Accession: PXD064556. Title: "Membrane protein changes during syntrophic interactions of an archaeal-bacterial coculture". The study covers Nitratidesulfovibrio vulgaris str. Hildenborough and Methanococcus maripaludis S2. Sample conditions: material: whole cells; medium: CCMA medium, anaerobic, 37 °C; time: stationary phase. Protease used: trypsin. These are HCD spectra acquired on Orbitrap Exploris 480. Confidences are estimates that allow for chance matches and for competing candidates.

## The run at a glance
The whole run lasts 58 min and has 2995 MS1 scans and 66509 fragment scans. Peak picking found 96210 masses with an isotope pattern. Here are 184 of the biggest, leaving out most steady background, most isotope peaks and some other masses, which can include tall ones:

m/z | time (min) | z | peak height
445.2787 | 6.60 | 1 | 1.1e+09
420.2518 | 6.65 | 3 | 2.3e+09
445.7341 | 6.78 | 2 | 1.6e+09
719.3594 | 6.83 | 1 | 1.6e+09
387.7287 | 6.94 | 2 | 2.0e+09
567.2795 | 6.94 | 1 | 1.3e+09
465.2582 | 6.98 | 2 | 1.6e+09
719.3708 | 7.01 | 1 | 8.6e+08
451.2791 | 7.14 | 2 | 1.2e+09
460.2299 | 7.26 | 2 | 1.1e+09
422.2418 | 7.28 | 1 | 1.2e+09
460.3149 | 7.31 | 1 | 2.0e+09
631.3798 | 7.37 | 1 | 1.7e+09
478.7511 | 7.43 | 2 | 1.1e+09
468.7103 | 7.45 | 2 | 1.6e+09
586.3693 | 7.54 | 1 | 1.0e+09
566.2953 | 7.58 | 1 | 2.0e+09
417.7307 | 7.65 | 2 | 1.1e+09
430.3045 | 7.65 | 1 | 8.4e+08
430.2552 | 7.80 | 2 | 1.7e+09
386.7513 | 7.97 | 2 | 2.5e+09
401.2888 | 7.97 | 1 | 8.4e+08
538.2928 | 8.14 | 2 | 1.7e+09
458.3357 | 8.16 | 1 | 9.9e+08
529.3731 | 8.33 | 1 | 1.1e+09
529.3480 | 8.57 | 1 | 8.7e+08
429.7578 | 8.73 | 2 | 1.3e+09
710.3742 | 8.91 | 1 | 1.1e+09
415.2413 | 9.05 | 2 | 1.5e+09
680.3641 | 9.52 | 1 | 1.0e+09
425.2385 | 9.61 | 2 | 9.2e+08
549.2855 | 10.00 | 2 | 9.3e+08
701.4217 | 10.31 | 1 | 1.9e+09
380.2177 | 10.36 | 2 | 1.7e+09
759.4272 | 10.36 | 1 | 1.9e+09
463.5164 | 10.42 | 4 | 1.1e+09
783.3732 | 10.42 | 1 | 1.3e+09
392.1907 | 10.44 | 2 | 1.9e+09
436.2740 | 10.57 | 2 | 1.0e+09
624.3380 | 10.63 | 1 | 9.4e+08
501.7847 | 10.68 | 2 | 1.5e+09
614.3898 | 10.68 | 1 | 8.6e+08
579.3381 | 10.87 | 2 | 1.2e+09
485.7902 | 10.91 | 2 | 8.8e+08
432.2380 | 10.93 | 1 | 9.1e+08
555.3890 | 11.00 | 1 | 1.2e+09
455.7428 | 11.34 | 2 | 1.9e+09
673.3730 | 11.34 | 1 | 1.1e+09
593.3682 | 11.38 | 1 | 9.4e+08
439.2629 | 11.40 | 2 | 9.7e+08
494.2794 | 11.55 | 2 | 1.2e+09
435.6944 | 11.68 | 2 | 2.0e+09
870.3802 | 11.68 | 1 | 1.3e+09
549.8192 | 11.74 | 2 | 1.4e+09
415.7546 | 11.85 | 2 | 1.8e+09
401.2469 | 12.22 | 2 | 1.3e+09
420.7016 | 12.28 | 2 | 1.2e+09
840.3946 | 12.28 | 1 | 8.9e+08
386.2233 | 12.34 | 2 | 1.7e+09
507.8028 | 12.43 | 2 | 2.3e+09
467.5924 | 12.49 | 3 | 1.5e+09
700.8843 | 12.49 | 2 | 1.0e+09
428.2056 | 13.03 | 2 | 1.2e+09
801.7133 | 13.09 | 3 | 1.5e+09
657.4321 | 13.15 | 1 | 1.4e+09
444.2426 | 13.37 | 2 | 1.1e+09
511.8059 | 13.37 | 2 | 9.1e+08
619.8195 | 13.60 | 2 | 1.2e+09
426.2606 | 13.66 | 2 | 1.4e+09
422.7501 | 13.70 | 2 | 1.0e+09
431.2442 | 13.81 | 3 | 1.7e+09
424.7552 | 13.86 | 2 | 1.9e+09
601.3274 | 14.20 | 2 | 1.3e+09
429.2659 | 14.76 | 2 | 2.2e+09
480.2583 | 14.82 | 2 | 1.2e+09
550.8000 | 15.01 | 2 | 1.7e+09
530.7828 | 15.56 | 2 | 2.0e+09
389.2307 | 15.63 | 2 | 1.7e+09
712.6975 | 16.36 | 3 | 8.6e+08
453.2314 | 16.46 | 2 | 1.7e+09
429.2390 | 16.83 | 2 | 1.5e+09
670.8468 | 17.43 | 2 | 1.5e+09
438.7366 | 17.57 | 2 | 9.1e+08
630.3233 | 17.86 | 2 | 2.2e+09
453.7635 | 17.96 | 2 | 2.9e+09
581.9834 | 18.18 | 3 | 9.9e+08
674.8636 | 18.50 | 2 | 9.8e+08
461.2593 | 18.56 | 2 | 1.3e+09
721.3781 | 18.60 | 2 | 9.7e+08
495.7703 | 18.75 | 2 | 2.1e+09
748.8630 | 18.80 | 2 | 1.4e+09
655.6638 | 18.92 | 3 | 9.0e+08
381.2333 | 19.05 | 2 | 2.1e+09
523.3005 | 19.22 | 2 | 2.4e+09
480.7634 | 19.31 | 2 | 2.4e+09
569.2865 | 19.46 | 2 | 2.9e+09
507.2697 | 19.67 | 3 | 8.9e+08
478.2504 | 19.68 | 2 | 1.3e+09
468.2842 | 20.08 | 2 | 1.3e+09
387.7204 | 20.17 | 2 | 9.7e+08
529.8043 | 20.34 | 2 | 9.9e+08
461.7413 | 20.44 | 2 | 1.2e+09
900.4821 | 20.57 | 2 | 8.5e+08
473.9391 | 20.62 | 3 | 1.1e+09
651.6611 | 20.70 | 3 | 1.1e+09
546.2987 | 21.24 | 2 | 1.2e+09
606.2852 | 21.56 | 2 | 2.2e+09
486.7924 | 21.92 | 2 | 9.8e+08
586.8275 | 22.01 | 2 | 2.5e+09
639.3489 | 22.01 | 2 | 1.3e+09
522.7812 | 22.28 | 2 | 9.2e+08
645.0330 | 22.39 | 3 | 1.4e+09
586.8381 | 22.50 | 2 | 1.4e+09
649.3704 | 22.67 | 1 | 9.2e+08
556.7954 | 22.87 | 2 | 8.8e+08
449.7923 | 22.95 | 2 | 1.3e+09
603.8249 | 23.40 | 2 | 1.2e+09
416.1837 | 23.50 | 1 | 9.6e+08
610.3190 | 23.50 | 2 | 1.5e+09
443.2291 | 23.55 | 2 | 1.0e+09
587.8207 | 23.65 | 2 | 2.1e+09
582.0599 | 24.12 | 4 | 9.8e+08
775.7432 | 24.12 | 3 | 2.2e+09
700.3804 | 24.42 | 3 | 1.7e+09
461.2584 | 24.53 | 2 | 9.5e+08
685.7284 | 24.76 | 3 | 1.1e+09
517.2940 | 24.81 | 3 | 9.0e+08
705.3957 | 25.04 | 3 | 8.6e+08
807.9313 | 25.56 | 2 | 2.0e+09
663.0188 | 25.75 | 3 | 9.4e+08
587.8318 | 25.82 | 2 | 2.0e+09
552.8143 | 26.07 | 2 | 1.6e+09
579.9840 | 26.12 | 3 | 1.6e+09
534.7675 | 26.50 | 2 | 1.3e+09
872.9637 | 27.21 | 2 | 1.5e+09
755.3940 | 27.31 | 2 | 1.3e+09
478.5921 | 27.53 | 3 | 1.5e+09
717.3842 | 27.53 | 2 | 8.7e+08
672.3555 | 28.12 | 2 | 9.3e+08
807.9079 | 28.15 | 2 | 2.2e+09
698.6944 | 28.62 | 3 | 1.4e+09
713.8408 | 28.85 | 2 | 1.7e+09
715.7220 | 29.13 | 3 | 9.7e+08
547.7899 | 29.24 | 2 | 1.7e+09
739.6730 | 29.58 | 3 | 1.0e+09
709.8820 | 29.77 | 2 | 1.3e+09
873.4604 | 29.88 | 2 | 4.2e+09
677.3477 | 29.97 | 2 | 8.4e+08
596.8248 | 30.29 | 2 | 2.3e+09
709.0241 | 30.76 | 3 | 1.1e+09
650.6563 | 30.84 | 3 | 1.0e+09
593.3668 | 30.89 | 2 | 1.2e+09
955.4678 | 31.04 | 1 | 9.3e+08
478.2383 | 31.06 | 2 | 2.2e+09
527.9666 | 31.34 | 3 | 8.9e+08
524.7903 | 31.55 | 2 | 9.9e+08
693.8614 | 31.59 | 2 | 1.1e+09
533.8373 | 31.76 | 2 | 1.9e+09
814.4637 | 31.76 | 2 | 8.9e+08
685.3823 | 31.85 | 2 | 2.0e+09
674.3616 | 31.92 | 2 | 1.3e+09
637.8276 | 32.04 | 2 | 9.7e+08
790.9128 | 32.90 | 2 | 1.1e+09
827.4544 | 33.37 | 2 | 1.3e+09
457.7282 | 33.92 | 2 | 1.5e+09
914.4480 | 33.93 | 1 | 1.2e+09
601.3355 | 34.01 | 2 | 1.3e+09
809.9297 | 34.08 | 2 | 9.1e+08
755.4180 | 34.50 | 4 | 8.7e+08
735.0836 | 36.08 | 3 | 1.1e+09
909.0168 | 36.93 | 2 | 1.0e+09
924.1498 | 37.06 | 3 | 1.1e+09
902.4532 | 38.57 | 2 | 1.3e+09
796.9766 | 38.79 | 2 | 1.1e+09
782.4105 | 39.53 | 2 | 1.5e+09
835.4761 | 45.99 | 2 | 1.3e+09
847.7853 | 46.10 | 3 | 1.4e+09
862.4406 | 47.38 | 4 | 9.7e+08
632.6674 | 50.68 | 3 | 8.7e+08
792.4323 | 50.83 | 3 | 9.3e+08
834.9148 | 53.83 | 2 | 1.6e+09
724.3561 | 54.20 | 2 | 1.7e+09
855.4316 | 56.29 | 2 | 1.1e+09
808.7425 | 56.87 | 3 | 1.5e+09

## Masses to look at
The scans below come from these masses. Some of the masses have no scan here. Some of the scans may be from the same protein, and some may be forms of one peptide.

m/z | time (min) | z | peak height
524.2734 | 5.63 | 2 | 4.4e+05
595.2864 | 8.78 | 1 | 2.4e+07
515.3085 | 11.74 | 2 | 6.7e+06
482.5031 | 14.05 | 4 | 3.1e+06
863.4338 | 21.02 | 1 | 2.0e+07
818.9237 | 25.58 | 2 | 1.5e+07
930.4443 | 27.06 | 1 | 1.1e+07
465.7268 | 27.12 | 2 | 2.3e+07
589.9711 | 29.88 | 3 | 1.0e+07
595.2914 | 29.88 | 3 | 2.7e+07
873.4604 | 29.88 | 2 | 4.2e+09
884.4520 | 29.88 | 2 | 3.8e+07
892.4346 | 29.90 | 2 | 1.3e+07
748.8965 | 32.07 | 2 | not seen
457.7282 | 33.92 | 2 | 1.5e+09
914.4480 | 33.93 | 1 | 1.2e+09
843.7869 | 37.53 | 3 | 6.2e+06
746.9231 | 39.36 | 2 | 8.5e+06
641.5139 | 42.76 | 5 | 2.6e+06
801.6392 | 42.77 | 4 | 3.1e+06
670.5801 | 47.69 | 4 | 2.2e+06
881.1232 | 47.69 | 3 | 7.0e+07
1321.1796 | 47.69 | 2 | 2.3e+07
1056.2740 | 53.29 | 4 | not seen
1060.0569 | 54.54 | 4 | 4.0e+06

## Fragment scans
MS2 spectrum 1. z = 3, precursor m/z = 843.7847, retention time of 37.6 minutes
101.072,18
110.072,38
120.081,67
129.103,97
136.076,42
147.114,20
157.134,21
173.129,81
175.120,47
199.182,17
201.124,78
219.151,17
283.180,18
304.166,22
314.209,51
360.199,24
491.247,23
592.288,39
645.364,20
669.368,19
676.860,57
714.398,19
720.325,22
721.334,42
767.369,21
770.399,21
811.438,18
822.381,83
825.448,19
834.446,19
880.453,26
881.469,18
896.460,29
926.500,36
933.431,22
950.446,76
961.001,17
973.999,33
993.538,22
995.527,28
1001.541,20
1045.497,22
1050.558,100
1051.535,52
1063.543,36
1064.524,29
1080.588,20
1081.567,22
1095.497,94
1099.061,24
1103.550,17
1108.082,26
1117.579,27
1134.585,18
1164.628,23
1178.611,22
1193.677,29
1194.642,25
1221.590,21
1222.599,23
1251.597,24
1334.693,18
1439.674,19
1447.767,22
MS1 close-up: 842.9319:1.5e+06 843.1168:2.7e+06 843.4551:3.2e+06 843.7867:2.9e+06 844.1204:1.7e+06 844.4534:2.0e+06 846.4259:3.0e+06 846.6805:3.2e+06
Peaks accounted for: {"175.120": "y1 +R", "360.199": "y3 +GQ", "491.247": "y4 +M", "592.288": "y5 +T", "721.334": "y6 +E", "822.381": "y7 +T", "950.446": "y8 +Q", "1221.590": "y11 +SAI", "1334.693": "y12 +L", "1447.767": "y13 +I", "201.124": "b2 +SI", "314.209": "b3 +I", "1081.567": "b10", "1194.642": "b11 +I", "1099.061": "y20-H2O++", "1063.543": "b10-H2O", "1064.524": "b10-NH3", "645.364": "b12-H2O++", "173.129": "a2", "101.072": "imm(Q)", "110.072": "imm(H)", "1222.599": "y11 iso1"}
What it could be:
1. SIIITDSN[Deamidated]HVILSAIQTETMGQR with an M+1 precursor - fair
2. SIIITDSNHVILSAIQTETMGQR with an M+2 precursor - speculative
The 1 Da shift has two readings: isotope or deamidation.

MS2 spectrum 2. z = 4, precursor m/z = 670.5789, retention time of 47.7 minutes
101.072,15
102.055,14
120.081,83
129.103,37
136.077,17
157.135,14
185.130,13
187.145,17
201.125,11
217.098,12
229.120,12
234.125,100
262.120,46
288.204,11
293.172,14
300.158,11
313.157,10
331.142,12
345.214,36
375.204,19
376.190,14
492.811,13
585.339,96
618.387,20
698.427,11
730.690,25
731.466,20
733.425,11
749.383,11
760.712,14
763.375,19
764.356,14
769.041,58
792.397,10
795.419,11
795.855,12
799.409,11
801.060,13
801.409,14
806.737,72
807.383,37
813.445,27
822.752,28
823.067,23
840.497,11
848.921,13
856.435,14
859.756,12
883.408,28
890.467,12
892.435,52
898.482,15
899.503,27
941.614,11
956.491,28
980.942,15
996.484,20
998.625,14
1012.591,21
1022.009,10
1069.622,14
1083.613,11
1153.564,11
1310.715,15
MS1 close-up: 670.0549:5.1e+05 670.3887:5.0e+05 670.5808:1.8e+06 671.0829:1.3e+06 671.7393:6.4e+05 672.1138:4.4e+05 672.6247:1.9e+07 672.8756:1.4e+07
Peaks accounted for: {"345.214": "y3 +PTK", "733.425": "y7", "848.921": "y16++", "892.435": "y17++ +S", "956.491": "y18++ +K", "1022.009": "y19++ +M", "730.690": "y20+++ +F", "769.041": "y21+++ +D", "806.737": "y22+++ +I", "262.120": "b2 +NF", "375.204": "b3 +I", "795.855": "b14++", "129.103": "y1-H2O", "234.125": "a2", "157.135": "internal-AL-CO", "185.130": "internal-AL", "201.125": "internal-ID-CO", "229.120": "internal-ID", "376.190": "internal-FID", "101.072": "imm(Q)", "102.055": "imm(E)", "120.081": "imm(F)"}
What it could be:
1. NFIDFMKSAEGQALVQEAGFIPTK plus a calcium ion in place of two protons (+37.947 Da), site not determined - tentative

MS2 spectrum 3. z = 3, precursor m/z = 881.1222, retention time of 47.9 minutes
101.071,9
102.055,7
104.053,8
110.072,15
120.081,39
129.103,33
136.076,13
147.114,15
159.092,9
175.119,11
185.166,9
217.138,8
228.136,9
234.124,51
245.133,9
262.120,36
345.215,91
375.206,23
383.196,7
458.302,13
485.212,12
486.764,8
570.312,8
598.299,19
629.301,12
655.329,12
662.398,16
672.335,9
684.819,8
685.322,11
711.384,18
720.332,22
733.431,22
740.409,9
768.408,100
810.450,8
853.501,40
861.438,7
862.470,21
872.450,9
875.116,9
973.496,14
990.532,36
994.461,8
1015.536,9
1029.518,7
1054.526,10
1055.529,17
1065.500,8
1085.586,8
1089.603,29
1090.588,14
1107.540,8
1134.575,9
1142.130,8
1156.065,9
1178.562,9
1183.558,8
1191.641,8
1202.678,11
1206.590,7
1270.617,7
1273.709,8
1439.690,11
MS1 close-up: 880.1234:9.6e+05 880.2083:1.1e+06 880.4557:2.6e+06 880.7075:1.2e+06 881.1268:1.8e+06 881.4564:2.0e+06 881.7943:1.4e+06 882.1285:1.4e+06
Peaks accounted for: {"147.114": "y1 +K", "345.215": "y3 +PT", "458.302": "y4 +I", "662.398": "y6 +GF", "733.431": "y7 +A", "862.470": "y8 +E", "990.532": "y9 +Q", "1089.603": "y10 +V", "1202.678": "y11 +L", "1273.709": "y12 +A", "262.120": "b2 +NF", "375.206": "b3 +I", "1054.526": "b9", "1183.558": "b10 +E", "684.819": "b12++ +GQ", "1439.690": "b13 +A", "720.332": "b13++", "129.103": "y1-H2O", "973.496": "y9-NH3", "486.764": "y9-H2O++", "234.124": "a2", "875.116": "prec-H2O+++", "228.136": "internal-VQ", "101.071": "imm(Q)", "102.055": "imm(E)", "104.053": "imm(M)", "120.081": "imm(F)", "685.322": "b12++ iso1"}
What it could be:
1. NFIDFMKSAEGQALVQEAGFIPTK - firm

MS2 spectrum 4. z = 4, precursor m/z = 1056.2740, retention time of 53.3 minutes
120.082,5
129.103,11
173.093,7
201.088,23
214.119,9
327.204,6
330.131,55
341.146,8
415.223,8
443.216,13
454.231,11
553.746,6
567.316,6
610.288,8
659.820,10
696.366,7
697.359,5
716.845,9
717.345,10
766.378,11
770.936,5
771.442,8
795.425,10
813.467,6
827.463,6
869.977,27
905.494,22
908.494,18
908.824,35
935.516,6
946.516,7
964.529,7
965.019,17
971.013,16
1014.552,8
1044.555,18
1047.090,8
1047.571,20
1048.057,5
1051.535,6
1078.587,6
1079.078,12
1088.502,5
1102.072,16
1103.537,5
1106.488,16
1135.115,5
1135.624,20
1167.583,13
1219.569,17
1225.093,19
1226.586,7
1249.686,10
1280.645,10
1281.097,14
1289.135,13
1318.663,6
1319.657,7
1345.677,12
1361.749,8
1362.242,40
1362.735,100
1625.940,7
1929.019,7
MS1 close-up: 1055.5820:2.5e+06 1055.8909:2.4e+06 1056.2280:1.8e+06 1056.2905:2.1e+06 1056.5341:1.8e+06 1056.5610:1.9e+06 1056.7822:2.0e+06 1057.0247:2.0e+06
Peaks accounted for: {"869.977": "y16++", "905.494": "y17++ +A", "971.013": "y18++ +M", "1044.555": "y19++ +F", "1102.072": "y20++ +D", "1167.583": "y21++ +M", "1225.093": "y22++ +D", "1289.135": "y23++ +Q", "1345.677": "y24++ +L", "1106.488": "b9", "553.746": "b9++", "1219.569": "b10 +I", "610.288": "b10++", "659.820": "b11++ +V", "716.845": "b12++ +N", "766.378": "b13++ +V", "129.103": "y1-H2O", "1051.535": "prec-H2O++++", "327.204": "internal-IVN", "120.082": "imm(F)", "717.345": "b12++ iso1"}
What it could be:
1. EMTWKDSEVIVNVLQDMDFMAPSTVGLRPIGEENIEK with an M+1 precursor - good

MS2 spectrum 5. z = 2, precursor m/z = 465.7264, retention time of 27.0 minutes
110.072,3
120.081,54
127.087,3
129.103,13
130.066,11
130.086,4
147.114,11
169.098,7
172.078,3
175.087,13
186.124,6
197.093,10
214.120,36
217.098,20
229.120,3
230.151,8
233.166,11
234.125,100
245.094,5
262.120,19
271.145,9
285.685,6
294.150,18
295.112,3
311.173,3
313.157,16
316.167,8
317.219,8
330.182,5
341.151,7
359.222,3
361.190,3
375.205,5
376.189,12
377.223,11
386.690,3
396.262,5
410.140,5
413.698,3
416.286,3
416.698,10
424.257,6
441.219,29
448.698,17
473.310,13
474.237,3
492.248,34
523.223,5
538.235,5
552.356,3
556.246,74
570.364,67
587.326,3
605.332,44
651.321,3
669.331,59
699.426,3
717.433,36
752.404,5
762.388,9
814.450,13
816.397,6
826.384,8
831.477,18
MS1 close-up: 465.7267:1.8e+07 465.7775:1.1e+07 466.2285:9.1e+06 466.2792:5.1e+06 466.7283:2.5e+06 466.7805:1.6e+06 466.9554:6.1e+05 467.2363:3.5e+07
Against scan 3, the neutral mass is about 1710.91 Da lighter. The peaks in common include that scan's b2, b3 and y1.
Peaks accounted for: {"147.114": "y1 +K", "294.150": "y2 +M[Oxidation]", "441.219": "y3 +F", "556.246": "y4 +D", "669.331": "y5 +I", "816.397": "y6 +F", "262.120": "b2 +NF", "375.205": "b3 +I", "129.103": "y1-H2O", "130.086": "y1-NH3", "230.151": "y2-CH4SO", "377.223": "y3-CH4SO", "492.248": "y4-CH4SO", "538.235": "y4-H2O", "605.332": "y5-CH4SO", "651.321": "y5-H2O", "752.404": "y6-CH4SO", "245.094": "b2-NH3", "234.125": "a2", "229.120": "internal-ID", "295.112": "internal-FM[Oxidation]", "376.189": "internal-FID", "410.140": "internal-DFM[Oxidation]", "523.223": "internal-IDFM[Oxidation]", "120.081": "imm(F)"}
What it could be:
1. NFIDFM[Oxidation]K - firm
Likely co-fragmented peptide: VNFPGVGLK/2 at m/z 465.78, with b2 214.120, y3 317.219, b3 361.190, y4 416.286, y5 473.310, y6 570.364, y7 717.433, y8 831.477

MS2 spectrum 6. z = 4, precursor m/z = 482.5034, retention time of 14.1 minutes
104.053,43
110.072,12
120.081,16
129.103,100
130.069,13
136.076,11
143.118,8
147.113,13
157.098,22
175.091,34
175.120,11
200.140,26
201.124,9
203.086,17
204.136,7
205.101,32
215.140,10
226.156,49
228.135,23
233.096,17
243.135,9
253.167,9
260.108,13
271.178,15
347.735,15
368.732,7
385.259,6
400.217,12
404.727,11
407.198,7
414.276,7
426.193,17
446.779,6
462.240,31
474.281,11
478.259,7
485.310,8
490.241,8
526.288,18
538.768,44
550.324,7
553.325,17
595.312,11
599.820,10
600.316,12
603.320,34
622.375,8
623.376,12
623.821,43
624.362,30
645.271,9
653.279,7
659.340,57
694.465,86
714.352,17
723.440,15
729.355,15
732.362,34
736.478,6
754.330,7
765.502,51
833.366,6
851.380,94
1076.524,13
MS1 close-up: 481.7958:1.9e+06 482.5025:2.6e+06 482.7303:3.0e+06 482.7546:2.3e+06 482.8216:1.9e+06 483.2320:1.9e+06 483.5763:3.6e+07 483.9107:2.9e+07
Peaks accounted for: {"175.120": "y1 +R", "404.727": "y6++", "462.240": "y7++ +D", "526.288": "y8++ +K", "599.820": "y9++ +F", "400.217": "y9+++", "600.316": "b6", "729.355": "b7 +E", "120.081": "imm(F)", "136.076": "imm(Y)"}
What it could be:
1. GTRVEGEFKDVTYNRR - good

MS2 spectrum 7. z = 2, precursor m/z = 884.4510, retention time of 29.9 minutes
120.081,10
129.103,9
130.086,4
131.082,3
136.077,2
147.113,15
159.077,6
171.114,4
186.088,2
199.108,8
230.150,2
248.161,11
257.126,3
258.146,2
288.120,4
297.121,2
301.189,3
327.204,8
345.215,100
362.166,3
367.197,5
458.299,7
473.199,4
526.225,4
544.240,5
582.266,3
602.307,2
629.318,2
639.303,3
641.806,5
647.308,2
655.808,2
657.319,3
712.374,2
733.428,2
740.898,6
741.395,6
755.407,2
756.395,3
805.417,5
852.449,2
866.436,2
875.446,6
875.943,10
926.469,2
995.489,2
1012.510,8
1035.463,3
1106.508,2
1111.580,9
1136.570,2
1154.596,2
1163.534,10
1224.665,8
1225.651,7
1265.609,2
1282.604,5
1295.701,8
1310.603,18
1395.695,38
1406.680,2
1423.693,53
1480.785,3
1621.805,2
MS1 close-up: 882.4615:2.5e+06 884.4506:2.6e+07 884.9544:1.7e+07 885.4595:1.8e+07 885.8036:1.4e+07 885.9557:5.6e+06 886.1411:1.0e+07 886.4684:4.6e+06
Compared with scan 3, the neutral mass is about 873.46 Da lighter. Shared peaks include that scan's y1, y3, y4 and y7.
Peaks accounted for: {"147.113": "y1 +K", "248.161": "y2 +T", "345.215": "y3 +P", "458.299": "y4 +I", "733.428": "y7 +AGF", "1012.510": "y9 +QE[Cation:Na]", "1111.580": "y10 +V", "1224.665": "y11 +L", "1295.701": "y12 +A", "1480.785": "y14 +GQ", "740.898": "y14++", "805.417": "y15++ +E", "159.077": "b2 +SA", "288.120": "b3 +E", "473.199": "b5 +GQ", "544.240": "b6 +A", "657.319": "b7 +L", "756.395": "b8 +V", "1106.508": "b11 +QE[Cation:Na]A", "1163.534": "b12 +G", "1310.603": "b13 +F", "1423.693": "b14 +I", "129.103": "y1-H2O", "130.086": "y1-NH3", "230.150": "y2-H2O", "327.204": "y3-H2O", "995.489": "y9-NH3", "526.225": "b6-H2O", "866.436": "b9-H2O", "131.082": "a2", "1282.604": "a13", "1395.695": "a14", "875.446": "prec-H2O++", "875.943": "prec-NH3++", "171.114": "internal-PT-CO", "186.088": "internal-GQ", "199.108": "internal-PT", "257.126": "internal-GQA", "120.081": "imm(F)", "741.395": "y14++ iso1"}
What it could be:
1. SAEGQALVQEAGFIPTK with a sodium ion in place of a proton (+21.982 Da) (unlocalised) - good

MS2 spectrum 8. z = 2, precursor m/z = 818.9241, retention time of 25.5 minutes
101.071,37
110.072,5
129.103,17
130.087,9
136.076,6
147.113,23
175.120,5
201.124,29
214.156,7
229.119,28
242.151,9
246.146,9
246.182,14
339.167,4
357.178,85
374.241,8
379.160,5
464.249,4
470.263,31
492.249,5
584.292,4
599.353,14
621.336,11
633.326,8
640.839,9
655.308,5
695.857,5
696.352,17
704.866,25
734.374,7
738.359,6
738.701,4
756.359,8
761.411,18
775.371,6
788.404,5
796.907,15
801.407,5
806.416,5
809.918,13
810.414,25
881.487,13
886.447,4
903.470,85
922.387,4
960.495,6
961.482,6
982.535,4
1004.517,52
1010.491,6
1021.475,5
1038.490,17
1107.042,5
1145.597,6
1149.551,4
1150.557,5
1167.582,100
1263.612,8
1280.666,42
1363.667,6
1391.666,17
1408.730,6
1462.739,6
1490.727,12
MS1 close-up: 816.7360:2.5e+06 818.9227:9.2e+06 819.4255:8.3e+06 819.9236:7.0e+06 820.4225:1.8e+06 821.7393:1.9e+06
Peaks accounted for: no assignments
What it could be: unknown

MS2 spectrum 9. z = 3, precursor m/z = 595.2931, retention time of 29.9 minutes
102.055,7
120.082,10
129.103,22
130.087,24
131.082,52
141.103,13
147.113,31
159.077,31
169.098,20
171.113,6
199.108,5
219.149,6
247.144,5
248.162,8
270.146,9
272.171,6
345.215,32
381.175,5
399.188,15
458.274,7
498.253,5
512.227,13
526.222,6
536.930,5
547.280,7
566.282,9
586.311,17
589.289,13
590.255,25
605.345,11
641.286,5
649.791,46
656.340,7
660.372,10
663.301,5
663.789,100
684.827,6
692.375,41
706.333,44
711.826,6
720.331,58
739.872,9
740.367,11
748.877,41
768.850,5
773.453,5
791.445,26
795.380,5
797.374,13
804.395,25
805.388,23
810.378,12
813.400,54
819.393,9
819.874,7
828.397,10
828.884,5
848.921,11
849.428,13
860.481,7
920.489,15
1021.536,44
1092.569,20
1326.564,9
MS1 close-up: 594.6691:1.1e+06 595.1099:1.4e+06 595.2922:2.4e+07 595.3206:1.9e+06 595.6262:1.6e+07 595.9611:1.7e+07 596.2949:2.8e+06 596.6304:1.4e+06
Compared with scan 7, this peptide measures about 15.97 Da heavier. Recurring here: that scan's b2, y1, y2 and y3. Moved by the same mass, divided by the ion's charge: that scan's b13 to 1326.564, y14++ to 748.877, y15++ to 813.400.
Peaks accounted for: {"147.113": "y1 +K", "248.162": "y2 +T", "345.215": "y3 +P", "656.340": "y12++", "748.877": "y14++ +GQ", "813.400": "y15++ +E", "848.921": "y16++ +A", "566.282": "y16+++", "159.077": "b2 +SA", "1326.564": "b13", "129.103": "y1-H2O", "130.087": "y1-NH3", "739.872": "y14-H2O++", "740.367": "y14-NH3++", "804.395": "y15-H2O++", "131.082": "a2", "589.289": "prec-H2O+++", "102.055": "imm(E)", "120.082": "imm(F)", "849.428": "y16++ iso1"}
What it could be:
1. SAEGQALVQEAGFIPTK plus a calcium ion in place of two protons (+37.947 Da), site not determined - good

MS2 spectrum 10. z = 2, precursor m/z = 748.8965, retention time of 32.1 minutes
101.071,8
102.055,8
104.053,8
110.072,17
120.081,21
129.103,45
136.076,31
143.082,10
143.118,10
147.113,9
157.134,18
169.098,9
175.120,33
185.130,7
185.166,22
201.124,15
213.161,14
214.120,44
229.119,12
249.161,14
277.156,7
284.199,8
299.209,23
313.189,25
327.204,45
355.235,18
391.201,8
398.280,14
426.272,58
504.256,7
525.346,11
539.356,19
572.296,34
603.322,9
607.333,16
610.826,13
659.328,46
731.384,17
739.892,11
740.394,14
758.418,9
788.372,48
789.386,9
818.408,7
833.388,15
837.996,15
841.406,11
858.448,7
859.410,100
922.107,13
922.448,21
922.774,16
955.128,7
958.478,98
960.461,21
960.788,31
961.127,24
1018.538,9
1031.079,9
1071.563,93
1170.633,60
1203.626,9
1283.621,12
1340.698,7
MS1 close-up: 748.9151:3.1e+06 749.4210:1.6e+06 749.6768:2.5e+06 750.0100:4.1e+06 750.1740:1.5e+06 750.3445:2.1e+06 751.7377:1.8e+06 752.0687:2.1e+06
Peaks accounted for: {"175.120": "y1 +R", "607.333": "y4 +EFR", "610.826": "y10++", "277.156": "b2 +YL", "391.201": "b3 +N", "1018.538": "y8-NH3", "1203.626": "y10-NH3", "758.418": "b7-NH3", "249.161": "a2", "739.892": "prec-H2O++", "740.394": "prec-NH3++", "102.055": "imm(E)", "120.081": "imm(F)", "136.076": "imm(Y)"}
What it could be:
1. YLNASLLDEFRR - good

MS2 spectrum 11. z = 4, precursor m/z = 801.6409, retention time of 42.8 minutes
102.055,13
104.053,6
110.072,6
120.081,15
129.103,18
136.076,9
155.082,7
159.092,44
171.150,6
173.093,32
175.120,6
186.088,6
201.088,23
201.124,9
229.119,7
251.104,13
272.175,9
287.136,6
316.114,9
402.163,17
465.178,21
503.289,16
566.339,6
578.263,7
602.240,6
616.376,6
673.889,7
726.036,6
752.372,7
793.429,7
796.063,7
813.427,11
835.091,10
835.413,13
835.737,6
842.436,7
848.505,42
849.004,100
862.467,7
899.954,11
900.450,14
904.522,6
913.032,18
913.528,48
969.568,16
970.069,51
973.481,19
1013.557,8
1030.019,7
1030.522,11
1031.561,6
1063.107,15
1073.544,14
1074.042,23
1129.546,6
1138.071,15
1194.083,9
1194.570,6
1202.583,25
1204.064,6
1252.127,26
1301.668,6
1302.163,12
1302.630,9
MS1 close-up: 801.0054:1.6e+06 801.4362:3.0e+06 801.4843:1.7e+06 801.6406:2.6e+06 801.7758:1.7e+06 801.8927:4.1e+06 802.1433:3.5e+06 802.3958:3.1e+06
Peaks accounted for: {"813.427": "y6", "1013.557": "y8 +SI", "842.436": "y13++", "899.954": "y14++ +D", "973.481": "y15++ +F", "1030.019": "y16++ +L", "1073.544": "y17++ +S", "1138.071": "y18++ +E", "1202.583": "y19++ +E", "1252.127": "y20++ +V", "835.091": "y20+++", "1301.668": "y21++ +V", "201.088": "b2 +AE", "316.114": "b3 +D", "602.240": "b6 +TNA", "129.103": "y1-H2O", "1129.546": "y18-NH3++", "1194.083": "y19-NH3++", "173.093": "a2", "287.136": "internal-TNA", "402.163": "internal-DTNA", "102.055": "imm(E)", "110.072": "imm(H)", "120.081": "imm(F)", "900.450": "y14++ iso1", "1030.522": "y16++ iso1", "1074.042": "y17++ iso1", "1302.163": "y21++ iso1"}
What it could be:
1. AEDTNAVVEESLFDEFKEHSISEFFRK - firm

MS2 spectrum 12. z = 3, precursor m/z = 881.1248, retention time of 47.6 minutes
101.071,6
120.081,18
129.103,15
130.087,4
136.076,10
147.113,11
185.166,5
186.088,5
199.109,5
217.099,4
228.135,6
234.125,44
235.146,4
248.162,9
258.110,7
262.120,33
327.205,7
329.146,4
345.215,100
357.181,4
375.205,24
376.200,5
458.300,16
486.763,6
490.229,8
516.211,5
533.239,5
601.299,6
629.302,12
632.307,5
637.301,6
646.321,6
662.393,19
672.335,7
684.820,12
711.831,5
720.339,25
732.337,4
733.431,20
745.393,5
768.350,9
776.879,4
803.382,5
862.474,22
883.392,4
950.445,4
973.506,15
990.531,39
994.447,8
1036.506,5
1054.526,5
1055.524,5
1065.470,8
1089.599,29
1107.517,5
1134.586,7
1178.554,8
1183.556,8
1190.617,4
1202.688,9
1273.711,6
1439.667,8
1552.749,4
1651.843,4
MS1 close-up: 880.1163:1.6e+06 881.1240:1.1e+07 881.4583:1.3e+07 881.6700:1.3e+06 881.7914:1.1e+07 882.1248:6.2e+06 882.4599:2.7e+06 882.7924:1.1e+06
The same precursor as scan 3 and at about the same time. The peaks in common include that scan's y4, y6, y7, y8, y9, y10, y11 and y12.
Peaks accounted for: {"147.113": "y1 +K", "248.162": "y2 +T", "345.215": "y3 +P", "458.300": "y4 +I", "662.393": "y6 +GF", "733.431": "y7 +A", "862.474": "y8 +E", "990.531": "y9 +Q", "1089.599": "y10 +V", "1202.688": "y11 +L", "1273.711": "y12 +A", "1190.617": "y22++", "262.120": "b2 +NF", "375.205": "b3 +I", "490.229": "b4 +D", "637.301": "b5 +F", "768.350": "b6 +M", "1183.556": "b10", "684.820": "b12++ +GQ", "1439.667": "b13 +A", "720.339": "b13++", "1552.749": "b14 +L", "776.879": "b14++", "1651.843": "b15 +V", "129.103": "y1-H2O", "130.087": "y1-NH3", "327.205": "y3-H2O", "973.506": "y9-NH3", "486.763": "y9-H2O++", "1036.506": "b9-H2O", "711.831": "b13-NH3++", "234.125": "a2", "186.088": "internal-GQ", "199.109": "internal-PT", "228.135": "internal-VQ", "258.110": "internal-QE", "329.146": "internal-QEA", "357.181": "internal-VQE", "101.071": "imm(Q)", "120.081": "imm(F)"}
What it could be:
1. NFIDFMKSAEGQALVQEAGFIPTK - firm

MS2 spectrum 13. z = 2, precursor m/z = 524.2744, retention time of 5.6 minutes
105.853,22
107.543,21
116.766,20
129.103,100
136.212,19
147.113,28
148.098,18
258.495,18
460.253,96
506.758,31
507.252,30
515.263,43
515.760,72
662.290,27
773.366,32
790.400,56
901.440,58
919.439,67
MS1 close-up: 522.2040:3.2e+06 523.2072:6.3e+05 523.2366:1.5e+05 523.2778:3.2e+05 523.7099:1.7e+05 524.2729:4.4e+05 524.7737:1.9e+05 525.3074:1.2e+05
Peaks accounted for: {"147.113": "y1 +K", "662.290": "y5", "790.400": "y6 +K", "919.439": "y7 +E", "773.366": "b6", "901.440": "b7 +Q", "129.103": "y1-H2O", "515.263": "prec-H2O++", "515.760": "prec-NH3++"}
What it could be:
1. KEKEEEQK - firm

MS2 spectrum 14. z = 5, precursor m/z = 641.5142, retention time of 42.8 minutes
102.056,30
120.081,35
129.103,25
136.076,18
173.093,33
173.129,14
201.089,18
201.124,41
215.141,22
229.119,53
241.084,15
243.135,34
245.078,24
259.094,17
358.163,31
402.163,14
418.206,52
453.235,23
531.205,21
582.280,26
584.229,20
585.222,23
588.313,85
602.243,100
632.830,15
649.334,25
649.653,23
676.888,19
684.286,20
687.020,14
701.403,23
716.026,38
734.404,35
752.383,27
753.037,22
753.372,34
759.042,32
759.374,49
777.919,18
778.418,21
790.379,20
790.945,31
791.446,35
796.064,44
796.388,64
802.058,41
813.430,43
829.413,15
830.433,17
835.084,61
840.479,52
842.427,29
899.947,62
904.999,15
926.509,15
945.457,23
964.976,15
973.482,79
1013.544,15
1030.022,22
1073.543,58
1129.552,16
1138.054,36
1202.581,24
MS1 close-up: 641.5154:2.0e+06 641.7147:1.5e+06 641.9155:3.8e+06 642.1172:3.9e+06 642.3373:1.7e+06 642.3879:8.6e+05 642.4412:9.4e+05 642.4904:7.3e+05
The same neutral mass as scan 11, in a different charge state and at about the same time. Shared peaks include scan 11's y13++, y14++, y15++, y16++, y17++, y18++, y19++ and y20+++.
Peaks accounted for: {"813.430": "y6", "926.509": "y7 +I", "1013.544": "y8 +S", "777.919": "y12++", "842.427": "y13++ +E", "899.947": "y14++ +D", "973.482": "y15++ +F", "1030.022": "y16++ +L", "687.020": "y16+++", "1073.543": "y17++ +S", "716.026": "y17+++", "1138.054": "y18++ +E", "759.042": "y18+++", "1202.581": "y19++ +E", "802.058": "y19+++", "835.084": "y20+++ +V", "201.089": "b2 +AE", "531.205": "b5 +DTN", "602.243": "b6 +A", "129.103": "y1-H2O", "964.976": "y15-NH3++", "1129.552": "y18-NH3++", "584.229": "b6-H2O", "585.222": "b6-NH3", "684.286": "b7-NH3", "173.093": "a2", "173.129": "internal-SL-CO", "201.124": "internal-SL", "229.119": "internal-VE", "241.084": "internal-EE-H2O", "245.078": "internal-ED", "259.094": "internal-EE", "358.163": "internal-VEE", "402.163": "internal-DTNA", "102.056": "imm(E)", "120.081": "imm(F)", "759.374": "y18+++ iso1", "778.418": "y12++ iso1"}
What it could be:
1. AEDTNAVVEESLFDEFKEHSISEFFRK - firm

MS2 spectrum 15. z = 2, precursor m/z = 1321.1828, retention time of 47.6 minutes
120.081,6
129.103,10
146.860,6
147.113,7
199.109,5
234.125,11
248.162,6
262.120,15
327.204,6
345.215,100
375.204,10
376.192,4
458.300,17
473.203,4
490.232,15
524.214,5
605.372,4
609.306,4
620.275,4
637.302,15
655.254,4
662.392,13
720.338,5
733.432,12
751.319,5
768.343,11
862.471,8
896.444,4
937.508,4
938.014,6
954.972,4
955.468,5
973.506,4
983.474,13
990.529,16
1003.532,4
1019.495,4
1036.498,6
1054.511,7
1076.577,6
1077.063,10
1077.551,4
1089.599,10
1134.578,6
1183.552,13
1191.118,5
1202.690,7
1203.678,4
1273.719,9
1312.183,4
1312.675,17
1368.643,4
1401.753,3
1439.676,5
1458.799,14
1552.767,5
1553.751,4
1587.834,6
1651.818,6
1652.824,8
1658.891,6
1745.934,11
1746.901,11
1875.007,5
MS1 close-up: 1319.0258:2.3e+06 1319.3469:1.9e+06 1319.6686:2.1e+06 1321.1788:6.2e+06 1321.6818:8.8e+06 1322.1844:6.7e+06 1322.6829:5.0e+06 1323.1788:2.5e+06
The same neutral mass as scan 12, in a different charge state and at about the same time. The peaks in common include scan 12's y4, y6, y7, y8, y9, y10, y11 and y12.
Peaks accounted for: {"147.113": "y1 +K", "248.162": "y2 +T", "345.215": "y3 +P", "458.300": "y4 +I", "605.372": "y5 +F", "662.392": "y6 +G", "733.432": "y7 +A", "862.471": "y8 +E", "990.529": "y9 +Q", "1089.599": "y10 +V", "1202.690": "y11 +L", "1273.719": "y12 +A", "1458.799": "y14 +GQ", "1587.834": "y15 +E", "1658.891": "y16 +A", "1745.934": "y17 +S", "937.508": "y18++ +K", "1076.577": "y20++ +FM", "262.120": "b2 +NF", "375.204": "b3 +I", "490.232": "b4 +D", "637.302": "b5 +F", "768.343": "b6 +M", "896.444": "b7 +K", "983.474": "b8 +S", "1054.511": "b9 +A", "1183.552": "b10 +E", "1368.643": "b12 +GQ", "1439.676": "b13 +A", "720.338": "b13++", "1552.767": "b14 +L", "1651.818": "b15 +V", "954.972": "b17++ +QE", "129.103": "y1-H2O", "327.204": "y3-H2O", "973.506": "y9-NH3", "473.203": "b4-NH3", "620.275": "b5-NH3", "751.319": "b6-NH3", "1036.498": "b9-H2O", "234.125": "a2", "609.306": "a5", "1312.183": "prec-H2O++", "1312.675": "prec-NH3++", "199.109": "internal-PT", "120.081": "imm(F)", "938.014": "y18++ iso1", "955.468": "b17++ iso1", "1652.824": "b15 iso1"}
What it could be:
1. NFIDFMKSAEGQALVQEAGFIPTK - firm

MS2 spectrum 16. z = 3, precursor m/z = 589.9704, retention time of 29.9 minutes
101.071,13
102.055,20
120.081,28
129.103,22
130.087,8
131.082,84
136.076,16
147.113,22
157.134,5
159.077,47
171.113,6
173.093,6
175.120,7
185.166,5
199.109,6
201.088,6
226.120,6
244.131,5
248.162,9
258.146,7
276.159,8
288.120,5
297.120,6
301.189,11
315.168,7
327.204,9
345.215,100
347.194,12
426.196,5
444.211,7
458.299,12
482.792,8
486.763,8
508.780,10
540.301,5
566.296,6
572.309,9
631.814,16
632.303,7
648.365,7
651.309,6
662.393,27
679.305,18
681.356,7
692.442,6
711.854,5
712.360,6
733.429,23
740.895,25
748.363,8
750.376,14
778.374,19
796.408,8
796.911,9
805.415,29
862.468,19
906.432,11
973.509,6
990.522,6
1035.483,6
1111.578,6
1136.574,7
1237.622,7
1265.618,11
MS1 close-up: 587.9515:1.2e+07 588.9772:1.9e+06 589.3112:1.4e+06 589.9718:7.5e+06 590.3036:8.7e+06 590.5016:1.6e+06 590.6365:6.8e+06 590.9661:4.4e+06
The same neutral mass and time as scan 7, whose b3, y2, y3, y4, y7, y10, y14++ and y15++ recur. So this is probably the same peptide, though this scan can't settle it alone.
Peaks accounted for: no assignments
What it could be: no peptide assigned

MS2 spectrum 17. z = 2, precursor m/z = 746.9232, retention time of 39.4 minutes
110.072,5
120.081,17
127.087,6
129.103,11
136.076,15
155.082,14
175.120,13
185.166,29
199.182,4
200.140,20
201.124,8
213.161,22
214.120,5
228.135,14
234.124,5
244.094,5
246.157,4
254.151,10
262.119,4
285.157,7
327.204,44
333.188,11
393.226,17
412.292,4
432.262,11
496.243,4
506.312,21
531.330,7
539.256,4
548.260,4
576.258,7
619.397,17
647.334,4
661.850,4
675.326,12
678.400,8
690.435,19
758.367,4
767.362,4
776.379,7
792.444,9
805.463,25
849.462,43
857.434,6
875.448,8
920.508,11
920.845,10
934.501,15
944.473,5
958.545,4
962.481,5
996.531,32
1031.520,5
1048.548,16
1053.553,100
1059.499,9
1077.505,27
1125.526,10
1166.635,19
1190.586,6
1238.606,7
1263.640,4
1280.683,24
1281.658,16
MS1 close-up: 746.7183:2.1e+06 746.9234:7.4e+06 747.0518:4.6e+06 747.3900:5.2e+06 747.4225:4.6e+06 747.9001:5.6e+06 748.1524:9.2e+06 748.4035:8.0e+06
Peaks accounted for: {"175.120": "y1 +R", "333.188": "y3 +AS", "432.262": "y4 +V", "531.330": "y5 +V", "678.400": "y6 +F", "792.444": "y7 +N", "849.462": "y8 +G", "996.531": "y9 +F", "1053.553": "y10 +G", "1166.635": "y11 +L", "1280.683": "y12 +N", "213.161": "b2 +LV", "327.204": "b3 +N", "185.166": "a2", "200.140": "internal-NL-CO", "214.120": "internal-VN", "228.135": "internal-NL", "234.124": "internal-NF-CO", "262.119": "internal-NF", "285.157": "internal-NLG", "120.081": "imm(F)"}
What it could be:
1. LVNLGFGNFVVASR - firm
Likely co-fragmented peptide: YGFAHVTVSDINEDALLFAR/3 at m/z 746.72, with y2 246.157, y3 393.226, y4 506.312, b5 576.258, y5 619.397, b6 675.326, y6 690.435, b7 776.379, y7 805.463, b8 875.448, y8 934.501, b9 962.481, y9 1048.548, b10 1077.505, b11 1190.586

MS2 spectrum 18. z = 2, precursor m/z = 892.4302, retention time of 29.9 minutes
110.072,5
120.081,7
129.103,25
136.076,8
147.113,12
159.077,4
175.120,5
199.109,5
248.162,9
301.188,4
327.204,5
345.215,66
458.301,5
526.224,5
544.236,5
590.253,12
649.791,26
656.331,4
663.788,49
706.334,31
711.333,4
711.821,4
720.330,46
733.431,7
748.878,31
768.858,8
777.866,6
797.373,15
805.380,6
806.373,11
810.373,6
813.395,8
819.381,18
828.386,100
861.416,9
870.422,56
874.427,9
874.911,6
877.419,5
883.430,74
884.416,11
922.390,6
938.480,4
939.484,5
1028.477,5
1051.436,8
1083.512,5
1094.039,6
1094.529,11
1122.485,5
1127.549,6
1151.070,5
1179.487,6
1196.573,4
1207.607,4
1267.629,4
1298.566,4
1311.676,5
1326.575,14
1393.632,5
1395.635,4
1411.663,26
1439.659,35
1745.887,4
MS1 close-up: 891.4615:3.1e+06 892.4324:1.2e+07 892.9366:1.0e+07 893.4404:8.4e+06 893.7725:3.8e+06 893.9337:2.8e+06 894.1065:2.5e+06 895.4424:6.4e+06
Same neutral mass as scan 9, at another charge and at about the same time. The peaks in common include scan 9's b2, b13, y1, y2, y3, y12++, y14++ and y15++.
Peaks accounted for: {"147.113": "y1 +K", "248.162": "y2 +T", "345.215": "y3 +P", "458.301": "y4 +I", "733.431": "y7 +AGF", "1028.477": "y9 +QE[Cation:Ca]", "1127.549": "y10 +V", "1311.676": "y12 +AL", "656.331": "y12++", "748.878": "y14++ +GQ", "813.395": "y15++ +E", "159.077": "b2 +SA", "544.236": "b6", "1051.436": "b10", "1122.485": "b11 +A", "1179.487": "b12 +G", "1326.575": "b13 +F", "1439.659": "b14 +I", "129.103": "y1-H2O", "327.204": "y3-H2O", "526.224": "b6-H2O", "1298.566": "a13", "1411.663": "a14", "883.430": "prec-H2O++", "120.081": "imm(F)"}
What it could be:
1. SAEGQALVQEAGFIPTK plus a calcium ion in place of two protons (+37.947 Da), site not determined - good

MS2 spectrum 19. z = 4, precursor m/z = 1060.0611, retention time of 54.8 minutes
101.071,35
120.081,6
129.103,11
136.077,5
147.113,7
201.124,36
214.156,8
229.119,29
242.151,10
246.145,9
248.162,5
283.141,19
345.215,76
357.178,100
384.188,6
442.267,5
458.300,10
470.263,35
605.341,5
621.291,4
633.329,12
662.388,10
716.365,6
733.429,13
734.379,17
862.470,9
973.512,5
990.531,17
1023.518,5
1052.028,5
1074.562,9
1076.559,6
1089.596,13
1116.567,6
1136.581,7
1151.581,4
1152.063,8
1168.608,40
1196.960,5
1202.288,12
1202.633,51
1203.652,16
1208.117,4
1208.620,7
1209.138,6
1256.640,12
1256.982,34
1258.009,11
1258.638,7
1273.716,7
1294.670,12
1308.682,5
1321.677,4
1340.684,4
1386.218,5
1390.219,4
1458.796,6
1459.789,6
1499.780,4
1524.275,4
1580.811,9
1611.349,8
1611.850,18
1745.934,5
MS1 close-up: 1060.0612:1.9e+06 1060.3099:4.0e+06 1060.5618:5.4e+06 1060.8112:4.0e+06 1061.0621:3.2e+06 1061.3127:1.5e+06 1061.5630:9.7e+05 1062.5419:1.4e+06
Compared with scan 12, this peptide measures about 1595.86 Da heavier. Recurring here: scan 12's y3, y4, y6, y7, y8, y9, y10 and y12.
Peaks accounted for: {"147.113": "y1 +K", "248.162": "y2 +T", "345.215": "y3 +P", "458.300": "y4 +I", "662.388": "y6 +GF", "733.429": "y7 +A", "862.470": "y8 +E", "990.531": "y9 +Q", "1089.596": "y10 +V", "1273.716": "y12 +AL", "1458.796": "y14 +GQ", "1745.934": "y17 +SAE", "1076.559": "y20++ +FMK", "1611.349": "y30++", "1074.562": "y30+++", "1168.608": "y33+++ +PGQ", "1202.288": "y34+++ +T", "1256.640": "y35+++ +Y", "229.119": "b2 +DL", "357.178": "b3 +Q", "470.263": "b4 +I", "633.329": "b5 +Y", "734.379": "b6 +T", "129.103": "y1-H2O", "973.512": "y9-NH3", "716.365": "b6-H2O", "201.124": "a2", "442.267": "a4", "214.156": "internal-LQ-CO", "242.151": "internal-LQ", "283.141": "internal-PGQ", "384.188": "internal-TPGQ", "101.071": "imm(Q)", "120.081": "imm(F)", "136.077": "imm(Y)", "1256.982": "y35+++ iso1", "1459.789": "y14 iso1", "1611.850": "y30++ iso1"}
What it could be:
1. DLQIYTPGQPQGAVKNFIDFMKSAEGQALVQEAGFIPTK - good

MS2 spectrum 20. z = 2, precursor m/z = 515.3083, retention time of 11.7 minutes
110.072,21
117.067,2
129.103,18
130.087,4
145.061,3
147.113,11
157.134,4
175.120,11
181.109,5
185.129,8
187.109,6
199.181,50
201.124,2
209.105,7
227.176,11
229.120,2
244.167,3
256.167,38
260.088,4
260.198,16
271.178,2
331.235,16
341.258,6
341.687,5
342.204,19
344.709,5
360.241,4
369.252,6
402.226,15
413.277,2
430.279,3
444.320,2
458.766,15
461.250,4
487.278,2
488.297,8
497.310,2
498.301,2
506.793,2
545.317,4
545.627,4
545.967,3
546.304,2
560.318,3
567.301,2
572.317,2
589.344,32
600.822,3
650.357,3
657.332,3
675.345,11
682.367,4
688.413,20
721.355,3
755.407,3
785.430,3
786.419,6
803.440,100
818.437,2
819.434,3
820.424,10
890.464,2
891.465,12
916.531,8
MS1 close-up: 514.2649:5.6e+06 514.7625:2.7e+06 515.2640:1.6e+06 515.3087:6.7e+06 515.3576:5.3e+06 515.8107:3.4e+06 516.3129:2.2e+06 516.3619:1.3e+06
Peaks accounted for: {"147.113": "y1 +K", "360.241": "y3 +GR", "488.297": "y4 +Q", "589.344": "y5 +T", "688.413": "y6 +V", "344.709": "y6++", "803.440": "y7 +D", "402.226": "y7++", "916.531": "y8 +I", "458.766": "y8++", "227.176": "b2 +LI", "342.204": "b3 +D", "129.103": "y1-H2O", "130.087": "y1-NH3", "572.317": "y5-NH3", "785.430": "y7-H2O", "786.419": "y7-NH3", "199.181": "a2", "506.793": "prec-NH3++", "201.124": "internal-VT", "229.120": "internal-ID"}
What it could be:
1. LIDVTQGRK - firm

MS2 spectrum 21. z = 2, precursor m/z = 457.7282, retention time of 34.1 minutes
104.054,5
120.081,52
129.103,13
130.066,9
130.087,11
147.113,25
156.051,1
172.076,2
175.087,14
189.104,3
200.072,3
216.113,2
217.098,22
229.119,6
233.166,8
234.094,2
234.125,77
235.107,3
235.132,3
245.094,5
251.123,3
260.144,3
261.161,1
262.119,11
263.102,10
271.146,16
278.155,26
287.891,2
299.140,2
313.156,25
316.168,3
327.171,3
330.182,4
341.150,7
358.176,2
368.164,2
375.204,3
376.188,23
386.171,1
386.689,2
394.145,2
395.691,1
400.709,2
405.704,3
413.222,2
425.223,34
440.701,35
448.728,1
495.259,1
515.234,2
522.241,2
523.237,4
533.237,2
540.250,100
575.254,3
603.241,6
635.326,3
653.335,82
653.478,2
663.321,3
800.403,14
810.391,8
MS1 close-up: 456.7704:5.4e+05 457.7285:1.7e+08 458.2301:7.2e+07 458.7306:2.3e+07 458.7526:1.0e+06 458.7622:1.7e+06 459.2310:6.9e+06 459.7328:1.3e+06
Against scan 5, this peptide measures about 16.00 Da lighter. Shared peaks include scan 5's b2, b3 and y1. Shifted by that mass: that scan's y2 to 278.155, y3 to 425.223, y4 to 540.250, y5 to 653.335, y6 to 800.403.
Peaks accounted for: {"147.113": "y1 +K", "278.155": "y2 +M", "425.223": "y3 +F", "540.250": "y4 +D", "653.335": "y5 +I", "327.171": "y5++", "800.403": "y6 +F", "400.709": "y6++", "262.119": "b2 +NF", "375.204": "b3 +I", "129.103": "y1-H2O", "130.087": "y1-NH3", "260.144": "y2-H2O", "522.241": "y4-H2O", "635.326": "y5-H2O", "245.094": "b2-NH3", "358.176": "b3-NH3", "234.125": "a2", "229.119": "internal-ID", "233.166": "internal-FI-CO", "235.107": "internal-DF-CO", "261.161": "internal-FI", "263.102": "internal-DF", "376.188": "internal-FID", "394.145": "internal-DFM", "104.054": "imm(M)", "120.081": "imm(F)"}
What it could be:
1. NFIDFMK - firm

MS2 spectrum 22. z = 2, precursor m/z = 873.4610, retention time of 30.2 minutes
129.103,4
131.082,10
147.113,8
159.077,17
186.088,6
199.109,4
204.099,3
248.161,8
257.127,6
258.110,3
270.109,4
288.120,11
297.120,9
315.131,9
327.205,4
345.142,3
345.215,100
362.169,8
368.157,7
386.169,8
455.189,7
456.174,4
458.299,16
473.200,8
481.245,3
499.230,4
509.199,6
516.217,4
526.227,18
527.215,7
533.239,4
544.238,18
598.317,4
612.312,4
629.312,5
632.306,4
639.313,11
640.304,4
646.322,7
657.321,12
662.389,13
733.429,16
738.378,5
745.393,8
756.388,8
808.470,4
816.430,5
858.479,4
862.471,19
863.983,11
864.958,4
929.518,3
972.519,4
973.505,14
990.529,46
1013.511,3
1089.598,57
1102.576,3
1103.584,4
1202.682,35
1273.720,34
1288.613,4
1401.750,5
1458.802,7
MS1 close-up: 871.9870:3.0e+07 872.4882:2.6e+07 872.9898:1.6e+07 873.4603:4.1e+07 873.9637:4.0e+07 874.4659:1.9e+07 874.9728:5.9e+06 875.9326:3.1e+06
Compared with scan 7, the neutral mass is about 21.98 Da lighter. The peaks in common include that scan's b6, b7, b8, y1, y2, y3, y4 and y7. Moved by the same mass: that scan's b13 to 1288.613, y9 to 990.529, y10 to 1089.598, y11 to 1202.682, y12 to 1273.720.
Peaks accounted for: {"147.113": "y1 +K", "248.161": "y2 +T", "345.215": "y3 +P", "458.299": "y4 +I", "662.389": "y6 +GF", "733.429": "y7 +A", "862.471": "y8 +E", "990.529": "y9 +Q", "1089.598": "y10 +V", "1202.682": "y11 +L", "1273.720": "y12 +A", "1458.802": "y14 +GQ", "159.077": "b2 +SA", "288.120": "b3 +E", "345.142": "b4 +G", "473.200": "b5 +Q", "544.238": "b6 +A", "657.321": "b7 +L", "756.388": "b8 +V", "1288.613": "b13", "129.103": "y1-H2O", "327.205": "y3-H2O", "972.519": "y9-H2O", "973.505": "y9-NH3", "270.109": "b3-H2O", "455.189": "b5-H2O", "456.174": "b5-NH3", "526.227": "b6-H2O", "527.215": "b6-NH3", "639.313": "b7-H2O", "738.378": "b8-H2O", "131.082": "a2", "186.088": "internal-GQ", "199.109": "internal-PT", "257.127": "internal-GQA", "258.110": "internal-QE", "297.120": "internal-EGQ-H2O", "315.131": "internal-EGQ", "386.169": "internal-AEGQ"}
What it could be:
1. SAEGQALVQEAGFIPTK - firm

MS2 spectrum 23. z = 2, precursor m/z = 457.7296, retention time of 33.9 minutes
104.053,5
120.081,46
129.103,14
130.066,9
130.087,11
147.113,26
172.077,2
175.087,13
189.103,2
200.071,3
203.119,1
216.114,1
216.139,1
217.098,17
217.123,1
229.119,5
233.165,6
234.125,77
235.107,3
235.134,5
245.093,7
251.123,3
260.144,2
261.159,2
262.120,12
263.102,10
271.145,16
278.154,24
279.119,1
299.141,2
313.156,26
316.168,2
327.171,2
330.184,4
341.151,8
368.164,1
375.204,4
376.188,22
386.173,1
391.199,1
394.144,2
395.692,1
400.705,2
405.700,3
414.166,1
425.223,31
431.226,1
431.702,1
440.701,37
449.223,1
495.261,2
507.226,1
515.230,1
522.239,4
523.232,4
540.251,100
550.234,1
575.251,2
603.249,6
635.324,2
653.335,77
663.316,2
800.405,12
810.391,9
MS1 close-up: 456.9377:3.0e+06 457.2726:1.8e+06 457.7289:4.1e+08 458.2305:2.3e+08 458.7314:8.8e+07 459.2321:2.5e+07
Same precursor as scan 21 and at about the same time. Shared peaks include that scan's y1, y2, y3, y4, y5, y5++, y6 and y6++.
Peaks accounted for: {"147.113": "y1 +K", "278.154": "y2 +M", "425.223": "y3 +F", "540.251": "y4 +D", "653.335": "y5 +I", "327.171": "y5++", "800.405": "y6 +F", "400.705": "y6++", "262.120": "b2 +NF", "375.204": "b3 +I", "129.103": "y1-H2O", "130.087": "y1-NH3", "260.144": "y2-H2O", "522.239": "y4-H2O", "635.324": "y5-H2O", "245.093": "b2-NH3", "234.125": "a2", "229.119": "internal-ID", "233.165": "internal-FI-CO", "235.107": "internal-DF-CO", "251.123": "internal-FM-CO", "261.159": "internal-FI", "263.102": "internal-DF", "279.119": "internal-FM", "376.188": "internal-FID", "394.144": "internal-DFM", "507.226": "internal-IDFM", "104.053": "imm(M)", "120.081": "imm(F)"}
What it could be:
1. NFIDFMK - firm

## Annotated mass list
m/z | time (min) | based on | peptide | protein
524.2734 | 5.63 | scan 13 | KEKEEEQK | top6B
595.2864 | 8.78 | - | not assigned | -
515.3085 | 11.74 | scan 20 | LIDVTQGRK | DVU_0899
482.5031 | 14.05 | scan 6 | GTRVEGEFKDVTYNRR | top6B
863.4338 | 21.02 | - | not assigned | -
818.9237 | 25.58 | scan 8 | not assigned | -
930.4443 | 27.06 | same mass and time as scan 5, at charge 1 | NFIDFM[Oxidation]K | pstS
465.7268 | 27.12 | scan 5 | NFIDFM[Oxidation]K | pstS
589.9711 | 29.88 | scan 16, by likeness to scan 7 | SAEGQALVQEAGFIPTK with a sodium ion in place of a proton (+21.982 Da); the site is not settled | pstS
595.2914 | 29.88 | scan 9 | SAEGQALVQEAGFIPTK + a calcium ion in place of two protons (+37.947 Da) (site open) | pstS
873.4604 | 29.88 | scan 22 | SAEGQALVQEAGFIPTK | pstS
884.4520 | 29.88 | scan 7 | SAEGQALVQEAGFIPTK + a sodium ion in place of a proton (+21.982 Da) (site open) | pstS
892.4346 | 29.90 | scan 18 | SAEGQALVQEAGFIPTK and a calcium ion in place of two protons (+37.947 Da), position not fixed by the fragments | pstS
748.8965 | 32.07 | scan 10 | YLNASLLDEFRR | top6B
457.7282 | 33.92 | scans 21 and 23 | NFIDFMK | pstS
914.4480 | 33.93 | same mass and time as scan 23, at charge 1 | NFIDFMK | pstS
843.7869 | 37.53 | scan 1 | SIIITDSN[Deamidated]HVILSAIQTETMGQR with an M+1 precursor (uncertain) | DVU_0899
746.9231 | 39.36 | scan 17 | LVNLGFGNFVVASR | DVU_0899
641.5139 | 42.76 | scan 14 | AEDTNAVVEESLFDEFKEHSISEFFRK | top6B
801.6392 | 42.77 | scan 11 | AEDTNAVVEESLFDEFKEHSISEFFRK | top6B
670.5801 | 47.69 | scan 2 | NFIDFMKSAEGQALVQEAGFIPTK and a calcium ion in place of two protons (+37.947 Da), position not fixed by the fragments (only a guess) | pstS, if the peptide is right
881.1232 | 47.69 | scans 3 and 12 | NFIDFMKSAEGQALVQEAGFIPTK | pstS
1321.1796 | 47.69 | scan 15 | NFIDFMKSAEGQALVQEAGFIPTK | pstS
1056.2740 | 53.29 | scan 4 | EMTWKDSEVIVNVLQDMDFMAPSTVGLRPIGEENIEK with an M+1 precursor | top6B
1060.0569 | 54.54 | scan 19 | DLQIYTPGQPQGAVKNFIDFMKSAEGQALVQEAGFIPTK | pstS

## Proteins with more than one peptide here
- Scans 1, 17 and 20: 3 peptides of Putative regulatory protein DVU_0899 (DVU_0899, Q72DN0, Nitratidesulfovibrio vulgaris). These scans cover residues 8-21, 46-54 and 57-79 of its 86 residues.
- Scans 3, 5, 7, 9, 12, 15, 18, 19, 21, 22 and 23: 4 peptides of Phosphate-binding protein (pstS, Q728X5, Nitratidesulfovibrio vulgaris). These scans cover residues 232-270 of its 270 residues. Scan 2 may belong here too.
- Scans 4, 6, 10, 11, 13 and 14: 5 peptides of Type 2 DNA topoisomerase 6 subunit B (top6B, Q6LYK2, Methanococcus maripaludis). These scans cover residues 2-28, 175-190, 386-397, 441-477 and 622-629 of its 664 residues.